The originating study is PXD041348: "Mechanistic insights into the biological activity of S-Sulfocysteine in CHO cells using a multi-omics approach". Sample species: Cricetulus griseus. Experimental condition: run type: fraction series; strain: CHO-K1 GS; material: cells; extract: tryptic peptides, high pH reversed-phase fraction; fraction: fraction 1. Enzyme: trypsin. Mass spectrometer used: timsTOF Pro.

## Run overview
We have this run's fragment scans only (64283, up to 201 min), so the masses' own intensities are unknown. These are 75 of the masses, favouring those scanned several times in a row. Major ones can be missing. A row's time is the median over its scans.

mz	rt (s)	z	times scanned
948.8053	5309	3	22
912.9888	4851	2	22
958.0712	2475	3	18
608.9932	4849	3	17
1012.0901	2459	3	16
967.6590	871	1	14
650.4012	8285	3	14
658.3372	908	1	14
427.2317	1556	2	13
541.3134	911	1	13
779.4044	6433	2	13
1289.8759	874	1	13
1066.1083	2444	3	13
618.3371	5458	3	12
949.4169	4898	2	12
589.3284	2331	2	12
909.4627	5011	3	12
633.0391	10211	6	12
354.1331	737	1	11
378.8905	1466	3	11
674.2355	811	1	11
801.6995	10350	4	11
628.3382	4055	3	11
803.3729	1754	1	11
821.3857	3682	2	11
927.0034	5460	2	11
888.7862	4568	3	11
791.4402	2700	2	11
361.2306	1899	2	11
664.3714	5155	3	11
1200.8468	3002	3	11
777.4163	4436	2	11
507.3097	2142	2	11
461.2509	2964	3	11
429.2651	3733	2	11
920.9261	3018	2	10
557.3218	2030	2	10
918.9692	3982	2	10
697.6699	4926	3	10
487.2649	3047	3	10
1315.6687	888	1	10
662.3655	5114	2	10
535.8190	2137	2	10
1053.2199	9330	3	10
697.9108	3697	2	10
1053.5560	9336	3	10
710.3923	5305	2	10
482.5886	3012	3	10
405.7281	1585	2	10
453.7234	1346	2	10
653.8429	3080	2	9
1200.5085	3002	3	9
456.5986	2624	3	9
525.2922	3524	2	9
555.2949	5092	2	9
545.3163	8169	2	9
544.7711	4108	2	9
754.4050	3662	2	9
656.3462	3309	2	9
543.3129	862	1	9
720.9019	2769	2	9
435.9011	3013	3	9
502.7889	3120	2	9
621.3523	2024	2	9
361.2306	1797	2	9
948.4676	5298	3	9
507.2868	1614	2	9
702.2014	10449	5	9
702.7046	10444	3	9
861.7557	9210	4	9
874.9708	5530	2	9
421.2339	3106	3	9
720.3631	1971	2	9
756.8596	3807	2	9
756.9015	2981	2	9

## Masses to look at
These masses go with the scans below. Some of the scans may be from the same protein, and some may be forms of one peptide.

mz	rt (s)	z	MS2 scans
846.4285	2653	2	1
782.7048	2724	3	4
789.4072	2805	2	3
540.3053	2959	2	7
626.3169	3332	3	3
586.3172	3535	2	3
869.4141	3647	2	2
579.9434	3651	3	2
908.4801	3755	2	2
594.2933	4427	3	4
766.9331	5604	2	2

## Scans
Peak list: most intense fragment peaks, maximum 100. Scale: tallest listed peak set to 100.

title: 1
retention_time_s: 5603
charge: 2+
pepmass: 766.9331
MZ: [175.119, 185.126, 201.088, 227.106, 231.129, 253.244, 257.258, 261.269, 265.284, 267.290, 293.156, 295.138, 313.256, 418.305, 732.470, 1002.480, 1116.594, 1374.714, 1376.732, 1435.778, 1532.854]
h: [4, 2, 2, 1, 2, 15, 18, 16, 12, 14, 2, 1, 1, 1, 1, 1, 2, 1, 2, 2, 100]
Best hit: (+304.21)-LLAEQEQLER
Chance of being right: 90%
Runners-up: none
Source protein: Switch-associated protein 70 (Swap70, G3I801)
Labelled peaks: 175.119 -> y1+; 418.305 -> b1+; 1002.480 -> y8+; 1532.854 -> precursor+

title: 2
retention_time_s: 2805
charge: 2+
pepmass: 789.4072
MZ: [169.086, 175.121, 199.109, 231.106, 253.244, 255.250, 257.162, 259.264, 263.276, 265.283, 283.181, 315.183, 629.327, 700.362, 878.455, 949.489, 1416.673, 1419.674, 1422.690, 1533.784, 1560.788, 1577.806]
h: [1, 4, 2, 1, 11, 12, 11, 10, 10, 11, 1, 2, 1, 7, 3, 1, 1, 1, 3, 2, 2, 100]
Best hit: (+304.21)-QTTQDAPEEVR
Chance of being right: 90%
Runners-up: none
Source protein: Spliceosome-associated protein CWC15 homolog (H671_4g13327, A0A061I542)
Labelled peaks: 175.121 -> y1+; 257.162 -> y2-NH3+; 629.327 -> y5+; 700.362 -> y6+; 878.455 -> b5+; 949.489 -> b6+; 1577.806 -> precursor+

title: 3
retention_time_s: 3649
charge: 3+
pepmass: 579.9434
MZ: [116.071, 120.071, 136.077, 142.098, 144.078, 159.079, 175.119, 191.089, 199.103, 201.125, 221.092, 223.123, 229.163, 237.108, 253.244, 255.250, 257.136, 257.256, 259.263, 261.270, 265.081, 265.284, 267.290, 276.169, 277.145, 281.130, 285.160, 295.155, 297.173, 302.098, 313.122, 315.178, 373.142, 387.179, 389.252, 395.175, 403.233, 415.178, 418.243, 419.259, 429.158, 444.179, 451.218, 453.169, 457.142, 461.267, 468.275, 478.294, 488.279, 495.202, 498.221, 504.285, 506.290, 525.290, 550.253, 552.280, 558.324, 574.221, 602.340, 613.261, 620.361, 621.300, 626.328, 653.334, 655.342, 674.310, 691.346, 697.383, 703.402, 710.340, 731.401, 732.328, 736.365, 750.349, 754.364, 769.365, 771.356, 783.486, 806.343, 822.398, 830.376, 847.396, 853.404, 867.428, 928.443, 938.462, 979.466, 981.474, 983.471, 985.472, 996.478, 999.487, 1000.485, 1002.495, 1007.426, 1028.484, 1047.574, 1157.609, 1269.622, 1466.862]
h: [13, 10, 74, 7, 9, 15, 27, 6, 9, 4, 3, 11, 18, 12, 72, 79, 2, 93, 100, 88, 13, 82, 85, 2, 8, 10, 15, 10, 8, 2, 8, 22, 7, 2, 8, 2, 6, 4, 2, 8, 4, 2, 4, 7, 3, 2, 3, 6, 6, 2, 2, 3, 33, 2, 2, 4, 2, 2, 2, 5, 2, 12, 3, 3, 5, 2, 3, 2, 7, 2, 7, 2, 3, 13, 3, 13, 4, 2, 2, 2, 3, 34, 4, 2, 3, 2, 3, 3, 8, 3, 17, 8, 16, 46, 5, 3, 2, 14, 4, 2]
Best hit: (+304.21)-NSPQC(+57.02)PESMEVR
Chance of being right: 90%
Runners-up: none
Source protein: Lipopolysaccharide-responsive and beige-like anchor protein (Lrba, A0A9J7F2H9)
Labelled peaks: 175.119 -> y1+; 403.233 -> y3+; 419.259 -> b1+; 478.294 -> a2+; 488.279 -> b2-H2O+; 506.290 -> b2+; 621.300 -> y5+; 703.402 -> a4+; 731.401 -> b4+; 732.328 -> y6-H2O+; 750.349 -> y6+; 830.376 -> y7-NH3+; 847.396 -> y7+; 1007.426 -> y8+

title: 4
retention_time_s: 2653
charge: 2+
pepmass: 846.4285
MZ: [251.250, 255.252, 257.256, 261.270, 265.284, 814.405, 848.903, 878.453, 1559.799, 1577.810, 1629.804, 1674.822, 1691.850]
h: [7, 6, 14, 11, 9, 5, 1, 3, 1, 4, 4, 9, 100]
Best hit: (+304.21)-QTTQDAPEEVRN
Chance of being right: 60%
Runners-up: none of these (40%)
Source protein: Spliceosome-associated protein CWC15 homolog (H671_4g13327, A0A061I542), if the peptide is right
Labelled peaks: 814.405 -> y7+; 878.453 -> b5+; 1559.799 -> b11+; 1691.850 -> precursor+

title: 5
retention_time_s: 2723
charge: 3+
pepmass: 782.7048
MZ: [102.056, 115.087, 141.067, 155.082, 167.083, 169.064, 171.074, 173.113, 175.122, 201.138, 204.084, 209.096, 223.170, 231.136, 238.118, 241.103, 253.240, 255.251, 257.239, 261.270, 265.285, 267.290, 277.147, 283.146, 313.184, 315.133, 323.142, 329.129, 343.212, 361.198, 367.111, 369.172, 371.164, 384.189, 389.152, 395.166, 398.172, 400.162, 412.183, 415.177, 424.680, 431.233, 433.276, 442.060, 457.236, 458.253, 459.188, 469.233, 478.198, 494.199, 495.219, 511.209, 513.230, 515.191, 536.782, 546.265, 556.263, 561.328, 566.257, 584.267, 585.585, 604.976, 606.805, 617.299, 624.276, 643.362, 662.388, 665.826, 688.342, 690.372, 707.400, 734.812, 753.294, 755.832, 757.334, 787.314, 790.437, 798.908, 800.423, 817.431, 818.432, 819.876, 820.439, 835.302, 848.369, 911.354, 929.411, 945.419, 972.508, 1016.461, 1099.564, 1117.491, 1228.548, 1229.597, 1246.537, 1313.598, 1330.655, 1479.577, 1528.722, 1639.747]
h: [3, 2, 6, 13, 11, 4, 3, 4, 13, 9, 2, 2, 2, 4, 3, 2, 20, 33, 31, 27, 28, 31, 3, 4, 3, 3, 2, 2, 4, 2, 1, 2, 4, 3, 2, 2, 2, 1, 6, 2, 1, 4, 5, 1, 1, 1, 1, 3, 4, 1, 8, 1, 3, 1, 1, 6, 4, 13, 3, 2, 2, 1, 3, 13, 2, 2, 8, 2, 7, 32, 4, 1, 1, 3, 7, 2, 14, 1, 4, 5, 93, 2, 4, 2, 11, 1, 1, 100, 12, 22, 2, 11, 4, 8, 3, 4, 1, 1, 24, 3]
Best hit: (+304.21)-QQEQPGQETAPC(+57.02)AADQQR
Chance of being right: 99%
Runners-up: none
Source protein: Lipopolysaccharide-responsive and beige-like anchor protein (Lrba, A0A9J7F2H9)
Labelled peaks: 102.056 -> immonium E; 155.082 -> internal PG; 175.122 -> y1+; 329.129 -> internal APC(+57.02); 400.162 -> internal APC(+57.02)A; 412.183 -> internal EQPG; 424.680 -> y7++; 431.233 -> y3+; 433.276 -> b1+; 513.230 -> internal PGQET; 515.191 -> internal PC(+57.02)AAD; 546.265 -> y4+; 561.328 -> b2+; 584.267 -> internal PGQETA; 617.299 -> y5+; 662.388 -> a3+; 688.342 -> y6+; 690.372 -> b3+; 755.832 -> y14-H2O++; 790.437 -> a4+; 800.423 -> b4-H2O+; 818.432 -> b4+; 819.876 -> y15-H2O++; 848.369 -> y7+; 945.419 -> y8+; 972.508 -> b6+; 1016.461 -> y9+; 1117.491 -> y10+; 1228.548 -> y11-H2O+; 1229.597 -> b8+; 1246.537 -> y11+; 1330.655 -> b9+

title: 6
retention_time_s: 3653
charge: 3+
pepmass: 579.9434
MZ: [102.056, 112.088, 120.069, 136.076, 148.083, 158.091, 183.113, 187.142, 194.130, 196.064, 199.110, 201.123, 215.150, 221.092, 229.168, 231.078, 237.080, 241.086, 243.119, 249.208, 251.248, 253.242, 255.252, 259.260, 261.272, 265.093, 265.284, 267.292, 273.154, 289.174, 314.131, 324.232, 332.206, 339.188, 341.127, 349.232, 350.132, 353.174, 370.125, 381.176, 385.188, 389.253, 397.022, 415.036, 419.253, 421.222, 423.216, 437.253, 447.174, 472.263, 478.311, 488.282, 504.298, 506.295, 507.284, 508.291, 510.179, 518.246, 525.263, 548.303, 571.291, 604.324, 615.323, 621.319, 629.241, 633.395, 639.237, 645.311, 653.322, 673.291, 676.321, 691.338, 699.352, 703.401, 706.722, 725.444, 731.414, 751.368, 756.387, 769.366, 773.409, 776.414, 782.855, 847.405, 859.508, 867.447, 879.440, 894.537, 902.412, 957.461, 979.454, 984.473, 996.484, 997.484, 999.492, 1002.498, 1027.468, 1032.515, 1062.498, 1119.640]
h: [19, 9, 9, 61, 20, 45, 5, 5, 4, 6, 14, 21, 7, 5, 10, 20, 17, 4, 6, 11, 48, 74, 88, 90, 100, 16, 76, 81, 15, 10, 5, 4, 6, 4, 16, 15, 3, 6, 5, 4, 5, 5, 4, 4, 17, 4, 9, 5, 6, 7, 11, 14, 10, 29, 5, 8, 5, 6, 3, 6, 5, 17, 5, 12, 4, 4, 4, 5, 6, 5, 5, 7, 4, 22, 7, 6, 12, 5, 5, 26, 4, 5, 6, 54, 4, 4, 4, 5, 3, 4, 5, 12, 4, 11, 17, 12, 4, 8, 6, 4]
Same precursor as scan 3 and at about the same time. Shared peaks include that scan's b1+, b2+, b4+ and y7+.
Best hit: (+304.21)-NSPQC(+57.02)PESMEVR
Chance of being right: 85%
Runners-up: none of these (15%)
Source protein: Lipopolysaccharide-responsive and beige-like anchor protein (Lrba, A0A9J7F2H9)
Labelled peaks: 102.056 -> immonium E; 112.088 -> immonium R-NH3; 158.091 -> y1-NH3+; 419.253 -> b1+; 488.282 -> b2-H2O+; 506.295 -> b2+; 703.401 -> a4+; 731.414 -> b4+; 847.405 -> y7+

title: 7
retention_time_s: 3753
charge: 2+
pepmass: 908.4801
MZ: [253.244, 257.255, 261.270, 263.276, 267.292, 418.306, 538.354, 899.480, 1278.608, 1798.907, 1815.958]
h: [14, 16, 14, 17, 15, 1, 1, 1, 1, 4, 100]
Best hit: (+304.21)-IQNDTETGDSK(+304.21)
Chance of being right: 60%
Runners-up: none of these (40%)
Source protein: Lipopolysaccharide-responsive and beige-like anchor protein (Lrba, A0A9J7F2H9), if the peptide is right
Labelled peaks: 418.306 -> b1+; 538.354 -> y2+; 899.480 -> precursor-H2O++; 1278.608 -> b9+; 1815.958 -> precursor+

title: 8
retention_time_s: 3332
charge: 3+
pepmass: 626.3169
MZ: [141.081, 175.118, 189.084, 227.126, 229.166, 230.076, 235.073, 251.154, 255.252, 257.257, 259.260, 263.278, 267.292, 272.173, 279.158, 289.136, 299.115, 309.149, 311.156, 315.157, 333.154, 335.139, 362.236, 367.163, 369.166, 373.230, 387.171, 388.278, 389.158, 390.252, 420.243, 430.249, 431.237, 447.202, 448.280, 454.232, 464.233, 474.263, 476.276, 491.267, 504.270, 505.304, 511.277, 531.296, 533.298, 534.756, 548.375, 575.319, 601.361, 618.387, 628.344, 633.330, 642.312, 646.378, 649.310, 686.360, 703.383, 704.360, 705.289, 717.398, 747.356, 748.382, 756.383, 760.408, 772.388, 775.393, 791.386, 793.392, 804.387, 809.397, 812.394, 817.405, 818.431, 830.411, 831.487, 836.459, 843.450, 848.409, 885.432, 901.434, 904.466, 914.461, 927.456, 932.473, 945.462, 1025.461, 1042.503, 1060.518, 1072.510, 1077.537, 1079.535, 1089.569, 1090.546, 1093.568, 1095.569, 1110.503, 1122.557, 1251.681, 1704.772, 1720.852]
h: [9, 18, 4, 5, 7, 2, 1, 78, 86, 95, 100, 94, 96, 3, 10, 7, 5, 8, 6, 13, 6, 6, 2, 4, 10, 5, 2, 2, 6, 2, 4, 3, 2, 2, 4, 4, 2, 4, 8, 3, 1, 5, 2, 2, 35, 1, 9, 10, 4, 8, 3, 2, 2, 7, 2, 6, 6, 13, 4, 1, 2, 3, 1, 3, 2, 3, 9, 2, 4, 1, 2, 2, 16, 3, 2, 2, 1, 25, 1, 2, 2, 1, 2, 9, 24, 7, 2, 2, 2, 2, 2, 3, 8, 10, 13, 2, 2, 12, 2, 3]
Best hit: (+304.21)-GNGIGDNPGSETTTPR
Chance of being right: 99%
Runners-up: none
Source protein: Lipopolysaccharide-responsive and beige-like anchor protein (Lrba, A0A9J7F2H9)
Labelled peaks: 175.118 -> y1+; 272.173 -> y2+; 279.158 -> y5-H2O++; 362.236 -> b1+; 448.280 -> a2+; 464.233 -> y9-H2O++; 474.263 -> y4+; 476.276 -> b2+; 505.304 -> a3+; 533.298 -> b3+; 575.319 -> y5+; 618.387 -> a4+; 646.378 -> b4+; 704.360 -> y6+; 791.386 -> y7+; 818.431 -> b6+; 830.411 -> y8-H2O+; 848.409 -> y8+; 914.461 -> b7-H2O+; 927.456 -> y9-H2O+; 932.473 -> b7+; 945.462 -> y9+

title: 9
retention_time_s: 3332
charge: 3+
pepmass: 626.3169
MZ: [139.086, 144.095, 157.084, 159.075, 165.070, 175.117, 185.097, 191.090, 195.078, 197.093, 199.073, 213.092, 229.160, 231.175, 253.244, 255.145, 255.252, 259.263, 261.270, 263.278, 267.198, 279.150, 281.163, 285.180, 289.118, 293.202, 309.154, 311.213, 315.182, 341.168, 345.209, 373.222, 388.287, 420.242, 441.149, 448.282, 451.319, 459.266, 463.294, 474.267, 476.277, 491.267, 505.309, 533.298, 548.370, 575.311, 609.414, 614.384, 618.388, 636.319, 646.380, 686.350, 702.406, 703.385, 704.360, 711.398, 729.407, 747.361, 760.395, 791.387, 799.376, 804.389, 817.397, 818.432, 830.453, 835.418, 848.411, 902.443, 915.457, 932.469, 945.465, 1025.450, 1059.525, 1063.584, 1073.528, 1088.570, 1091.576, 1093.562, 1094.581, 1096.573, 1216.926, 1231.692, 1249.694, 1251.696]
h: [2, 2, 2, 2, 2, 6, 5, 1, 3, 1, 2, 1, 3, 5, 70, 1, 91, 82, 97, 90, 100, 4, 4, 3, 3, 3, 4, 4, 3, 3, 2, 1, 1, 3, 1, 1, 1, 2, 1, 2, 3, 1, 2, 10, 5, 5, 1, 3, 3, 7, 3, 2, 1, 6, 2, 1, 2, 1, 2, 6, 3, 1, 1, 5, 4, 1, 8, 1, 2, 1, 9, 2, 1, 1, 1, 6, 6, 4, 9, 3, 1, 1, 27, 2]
The same precursor as scan 8 and at about the same time. Recurring here: scan 8's b7+, y1+, y4+, y5+, y6+, y7+, y8+ and y9+.
Best hit: (+304.21)-GNGIGDNPGSETTTPR
Chance of being right: 90%
Runners-up: none
Source protein: Lipopolysaccharide-responsive and beige-like anchor protein (Lrba, A0A9J7F2H9)
Labelled peaks: 175.117 -> y1+; 255.145 -> y2-NH3+; 373.222 -> y3+; 448.282 -> a2+; 474.267 -> y4+; 476.277 -> b2+; 505.309 -> a3+; 533.298 -> b3+; 575.311 -> y5+; 618.388 -> a4+; 646.380 -> b4+; 686.350 -> y6-H2O+; 704.360 -> y6+; 791.387 -> y7+; 818.432 -> b6+; 848.411 -> y8+; 915.457 -> b7-NH3+; 932.469 -> b7+; 945.465 -> y9+; 1059.525 -> y10+

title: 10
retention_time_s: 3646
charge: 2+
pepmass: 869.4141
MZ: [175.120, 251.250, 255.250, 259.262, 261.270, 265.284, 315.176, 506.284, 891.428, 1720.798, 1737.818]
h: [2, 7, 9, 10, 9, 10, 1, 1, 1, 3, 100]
Best hit: (+304.21)-NSPQC(+57.02)PESMEVR
Chance of being right: 90%
Runners-up: none
Source protein: Lipopolysaccharide-responsive and beige-like anchor protein (Lrba, A0A9J7F2H9)
Labelled peaks: 175.120 -> y1+; 506.284 -> b2+; 891.428 -> b5+; 1737.818 -> precursor+

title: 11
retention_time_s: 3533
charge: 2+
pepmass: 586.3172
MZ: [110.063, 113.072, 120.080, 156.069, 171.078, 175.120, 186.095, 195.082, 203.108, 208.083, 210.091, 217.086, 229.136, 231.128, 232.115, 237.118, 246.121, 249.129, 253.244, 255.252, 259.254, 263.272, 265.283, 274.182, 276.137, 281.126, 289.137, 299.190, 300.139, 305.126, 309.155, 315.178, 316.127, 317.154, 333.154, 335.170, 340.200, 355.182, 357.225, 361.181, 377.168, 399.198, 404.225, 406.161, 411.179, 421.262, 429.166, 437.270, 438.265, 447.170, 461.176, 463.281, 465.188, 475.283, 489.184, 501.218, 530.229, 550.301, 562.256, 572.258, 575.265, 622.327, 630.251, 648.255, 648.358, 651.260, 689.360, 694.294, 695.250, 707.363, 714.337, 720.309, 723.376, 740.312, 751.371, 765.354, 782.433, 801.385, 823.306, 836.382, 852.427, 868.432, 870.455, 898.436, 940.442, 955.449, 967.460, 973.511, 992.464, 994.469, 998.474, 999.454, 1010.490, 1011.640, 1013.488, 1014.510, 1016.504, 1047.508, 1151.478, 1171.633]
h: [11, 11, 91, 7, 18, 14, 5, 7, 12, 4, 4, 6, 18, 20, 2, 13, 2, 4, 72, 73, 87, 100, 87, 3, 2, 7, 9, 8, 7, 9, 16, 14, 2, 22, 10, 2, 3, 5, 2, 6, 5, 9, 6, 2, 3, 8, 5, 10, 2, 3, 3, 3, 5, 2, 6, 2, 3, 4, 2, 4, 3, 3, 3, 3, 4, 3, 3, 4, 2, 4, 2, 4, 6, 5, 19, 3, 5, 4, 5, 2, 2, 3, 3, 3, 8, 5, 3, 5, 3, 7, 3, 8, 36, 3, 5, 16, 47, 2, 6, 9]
Best hit: (+304.21)-TSEEFVR
Chance of being right: 90%
Runners-up: none
Source protein: Lipopolysaccharide-responsive and beige-like anchor protein (Lrba, A0A9J7F2H9)
Labelled peaks: 120.080 -> immonium F; 175.120 -> y1+; 274.182 -> y2+; 404.225 -> y3-NH3+; 421.262 -> y3+; 475.283 -> b2-H2O+; 550.301 -> y4+; 622.327 -> b3+; 723.376 -> a4+; 751.371 -> b4+; 898.436 -> b5+

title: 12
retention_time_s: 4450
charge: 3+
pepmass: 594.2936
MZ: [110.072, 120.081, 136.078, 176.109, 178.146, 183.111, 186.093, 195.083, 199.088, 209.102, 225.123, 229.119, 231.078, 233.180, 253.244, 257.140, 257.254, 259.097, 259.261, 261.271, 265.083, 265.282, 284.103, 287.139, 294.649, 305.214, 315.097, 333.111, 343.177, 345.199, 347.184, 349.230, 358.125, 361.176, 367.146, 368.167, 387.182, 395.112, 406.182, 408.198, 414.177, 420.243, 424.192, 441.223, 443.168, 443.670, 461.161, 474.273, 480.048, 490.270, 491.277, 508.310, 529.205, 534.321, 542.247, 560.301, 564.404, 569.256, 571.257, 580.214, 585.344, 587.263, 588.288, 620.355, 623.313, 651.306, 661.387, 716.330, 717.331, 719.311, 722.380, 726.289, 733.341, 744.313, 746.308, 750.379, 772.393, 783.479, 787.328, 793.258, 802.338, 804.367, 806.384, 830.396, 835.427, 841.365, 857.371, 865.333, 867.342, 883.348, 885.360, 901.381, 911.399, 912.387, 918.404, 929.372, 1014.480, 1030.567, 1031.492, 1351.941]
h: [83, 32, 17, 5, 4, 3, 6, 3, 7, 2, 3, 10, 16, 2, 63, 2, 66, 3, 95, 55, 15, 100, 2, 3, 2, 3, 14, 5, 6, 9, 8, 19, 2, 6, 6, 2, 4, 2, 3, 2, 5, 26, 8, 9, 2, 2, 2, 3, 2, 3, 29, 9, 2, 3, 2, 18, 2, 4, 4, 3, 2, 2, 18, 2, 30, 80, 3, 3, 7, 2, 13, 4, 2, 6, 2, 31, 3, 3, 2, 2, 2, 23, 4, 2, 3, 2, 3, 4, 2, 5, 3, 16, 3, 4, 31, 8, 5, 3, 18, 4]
Best hit: (+304.21)-DAC(+57.02)VINSEFHER
Chance of being right: 99%
Runners-up: none
Source protein: Transmembrane 9 superfamily member (Tm9sf2, A0A8C2L6H7)
Labelled peaks: 110.072 -> immonium H; 120.081 -> immonium F; 287.139 -> y2-NH3+; 294.649 -> y4++; 305.214 -> intact tag; 414.177 -> internal EFH; 420.243 -> b1+; 424.192 -> y3-NH3+; 441.223 -> y3+; 491.277 -> b2+; 571.257 -> y4-NH3+; 588.288 -> y4+; 623.313 -> a3+; 651.306 -> b3+; 717.331 -> y5+; 722.380 -> a4+; 750.379 -> b4+; 787.328 -> y6-NH3+; 804.367 -> y6+; 901.381 -> y7-NH3+; 918.404 -> y7+; 1014.480 -> y8-NH3+; 1031.492 -> y8+

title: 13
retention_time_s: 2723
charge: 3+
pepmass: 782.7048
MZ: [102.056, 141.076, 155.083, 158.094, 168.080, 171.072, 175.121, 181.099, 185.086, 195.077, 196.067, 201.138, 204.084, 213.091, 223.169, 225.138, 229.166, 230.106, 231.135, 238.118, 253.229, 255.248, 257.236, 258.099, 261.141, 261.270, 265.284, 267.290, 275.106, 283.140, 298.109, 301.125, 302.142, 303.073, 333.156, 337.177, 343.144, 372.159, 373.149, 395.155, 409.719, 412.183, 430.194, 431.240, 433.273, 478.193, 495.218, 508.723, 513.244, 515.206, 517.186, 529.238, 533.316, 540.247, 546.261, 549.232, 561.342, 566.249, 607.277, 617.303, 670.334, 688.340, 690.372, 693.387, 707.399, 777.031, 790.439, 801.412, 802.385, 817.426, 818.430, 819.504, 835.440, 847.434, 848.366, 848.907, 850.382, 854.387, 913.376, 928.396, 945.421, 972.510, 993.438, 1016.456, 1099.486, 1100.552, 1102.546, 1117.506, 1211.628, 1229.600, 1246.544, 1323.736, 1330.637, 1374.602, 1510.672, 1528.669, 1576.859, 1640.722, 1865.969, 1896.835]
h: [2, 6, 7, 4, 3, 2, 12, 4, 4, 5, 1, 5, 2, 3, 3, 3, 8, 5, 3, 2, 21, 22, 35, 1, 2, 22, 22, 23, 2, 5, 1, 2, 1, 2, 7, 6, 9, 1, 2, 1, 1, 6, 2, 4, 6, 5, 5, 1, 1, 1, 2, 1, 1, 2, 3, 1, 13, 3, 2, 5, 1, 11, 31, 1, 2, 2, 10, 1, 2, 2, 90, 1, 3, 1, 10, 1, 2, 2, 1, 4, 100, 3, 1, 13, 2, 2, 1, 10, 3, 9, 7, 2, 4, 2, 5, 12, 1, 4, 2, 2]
The same precursor as scan 5 and at about the same time. Recurring here: that scan's y4+, y5+, y6+, y7+, y8+, y9+, y10+ and y11+.
Best hit: (+304.21)-QQEQPGQETAPC(+57.02)AADQQR
Chance of being right: 99%
Runners-up: none
Source protein: Lipopolysaccharide-responsive and beige-like anchor protein (Lrba, A0A9J7F2H9)
Labelled peaks: 102.056 -> immonium E; 155.083 -> internal PG; 158.094 -> y1-NH3+; 175.121 -> y1+; 283.140 -> internal QPG; 412.183 -> internal EQPG; 430.194 -> internal QETA; 431.240 -> y3+; 433.273 -> b1+; 508.723 -> y9++; 529.238 -> y4-NH3+; 546.261 -> y4+; 561.342 -> b2+; 617.303 -> y5+; 670.334 -> y6-H2O+; 688.340 -> y6+; 690.372 -> b3+; 777.031 -> precursor-NH3+++; 790.439 -> a4+; 801.412 -> b4-NH3+; 818.430 -> b4+; 848.366 -> y7+; 928.396 -> y8-NH3+; 945.421 -> y8+; 972.510 -> b6+; 1016.456 -> y9+; 1099.486 -> y10-H2O+; 1100.552 -> b7+; 1117.506 -> y10+; 1229.600 -> b8+; 1246.544 -> y11+; 1330.637 -> b9+; 1374.602 -> y12+; 1510.672 -> y14-H2O+; 1528.669 -> y14+; 1896.835 -> y17-NH3+

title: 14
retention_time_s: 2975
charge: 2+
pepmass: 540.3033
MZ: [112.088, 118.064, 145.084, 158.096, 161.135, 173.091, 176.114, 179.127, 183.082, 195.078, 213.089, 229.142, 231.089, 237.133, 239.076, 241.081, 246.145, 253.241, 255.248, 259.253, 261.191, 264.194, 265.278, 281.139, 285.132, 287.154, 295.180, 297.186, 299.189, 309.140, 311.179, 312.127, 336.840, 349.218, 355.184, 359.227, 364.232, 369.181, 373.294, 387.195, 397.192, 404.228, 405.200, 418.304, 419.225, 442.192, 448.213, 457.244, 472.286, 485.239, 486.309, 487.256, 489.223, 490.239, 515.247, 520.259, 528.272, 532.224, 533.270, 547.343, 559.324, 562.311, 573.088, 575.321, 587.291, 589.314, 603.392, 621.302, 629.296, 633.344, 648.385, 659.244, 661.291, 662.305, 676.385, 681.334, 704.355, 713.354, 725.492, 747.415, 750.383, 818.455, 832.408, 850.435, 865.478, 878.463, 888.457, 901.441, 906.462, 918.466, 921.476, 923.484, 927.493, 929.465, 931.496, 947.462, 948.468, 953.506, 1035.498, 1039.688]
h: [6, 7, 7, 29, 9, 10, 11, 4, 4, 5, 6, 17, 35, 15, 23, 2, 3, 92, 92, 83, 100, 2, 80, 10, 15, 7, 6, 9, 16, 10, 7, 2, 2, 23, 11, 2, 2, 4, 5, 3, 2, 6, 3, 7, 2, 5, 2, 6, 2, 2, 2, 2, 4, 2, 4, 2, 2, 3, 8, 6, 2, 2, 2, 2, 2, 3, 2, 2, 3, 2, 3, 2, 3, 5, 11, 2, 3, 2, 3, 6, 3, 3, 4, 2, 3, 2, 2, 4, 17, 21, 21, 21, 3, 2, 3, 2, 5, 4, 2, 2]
Best hit: (+304.21)-LEEAASR
Chance of being right: 90%
Runners-up: none
Source protein: Switch-associated protein 70 (Swap70, G3I801)
Labelled peaks: 112.088 -> immonium R-NH3; 387.195 -> y4-NH3+; 404.228 -> y4+; 418.304 -> b1+; 515.247 -> y5-H2O+; 533.270 -> y5+; 547.343 -> b2+; 648.385 -> a3+; 662.305 -> y6+; 676.385 -> b3+; 747.415 -> b4+; 818.455 -> b5+

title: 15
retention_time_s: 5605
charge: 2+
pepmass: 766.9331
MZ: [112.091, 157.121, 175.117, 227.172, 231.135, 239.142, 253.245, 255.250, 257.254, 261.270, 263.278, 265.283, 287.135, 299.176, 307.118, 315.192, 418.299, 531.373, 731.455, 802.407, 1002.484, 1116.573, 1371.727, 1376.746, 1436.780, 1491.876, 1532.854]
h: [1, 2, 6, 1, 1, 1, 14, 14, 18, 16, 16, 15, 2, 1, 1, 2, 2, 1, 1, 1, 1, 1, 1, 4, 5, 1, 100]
The same precursor as scan 1 and at about the same time. The peaks in common include that scan's b1+, y1+ and y8+.
Best hit: (+304.21)-LLAEQEQLER
Chance of being right: 90%
Runners-up: none
Source protein: Switch-associated protein 70 (Swap70, G3I801)
Labelled peaks: 175.117 -> y1+; 287.135 -> y2-NH3+; 418.299 -> b1+; 531.373 -> b2+; 731.455 -> b4+; 802.407 -> y6+; 1002.484 -> y8+; 1532.854 -> precursor+

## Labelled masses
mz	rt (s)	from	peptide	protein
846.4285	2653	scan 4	(+304.21)-QTTQDAPEEVRN (uncertain)	Spliceosome-associated protein CWC15 homolog (A0A061I542), if the peptide is right
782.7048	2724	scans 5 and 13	(+304.21)-QQEQPGQETAPC(+57.02)AADQQR	Lrba
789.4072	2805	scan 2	(+304.21)-QTTQDAPEEVR	Spliceosome-associated protein CWC15 homolog (A0A061I542)
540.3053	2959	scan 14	(+304.21)-LEEAASR	Swap70
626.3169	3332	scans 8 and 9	(+304.21)-GNGIGDNPGSETTTPR	Lrba
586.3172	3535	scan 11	(+304.21)-TSEEFVR	Lrba
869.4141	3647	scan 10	(+304.21)-NSPQC(+57.02)PESMEVR	Lrba
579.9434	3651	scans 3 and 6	(+304.21)-NSPQC(+57.02)PESMEVR	Lrba
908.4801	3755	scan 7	(+304.21)-IQNDTETGDSK(+304.21) (uncertain)	Lrba, if the peptide is right
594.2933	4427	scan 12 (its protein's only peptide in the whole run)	(+304.21)-DAC(+57.02)VINSEFHER	Tm9sf2 (rests on one peptide)
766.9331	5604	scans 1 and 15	(+304.21)-LLAEQEQLER	Swap70

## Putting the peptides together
- Scans 1, 14 and 15: 2 peptides of Switch-associated protein 70 (Swap70, G3I801). These scans cover residues 330-339 and 362-368 of its 585 residues.
- Scans 3, 5, 6, 8, 9, 10, 11 and 13: 4 peptides of Lipopolysaccharide-responsive and beige-like anchor protein (Lrba, A0A9J7F2H9). These scans cover residues 828-839, 1280-1297, 2393-2399 and 2674-2689 of its 2862 residues. Scan 7 may belong here too.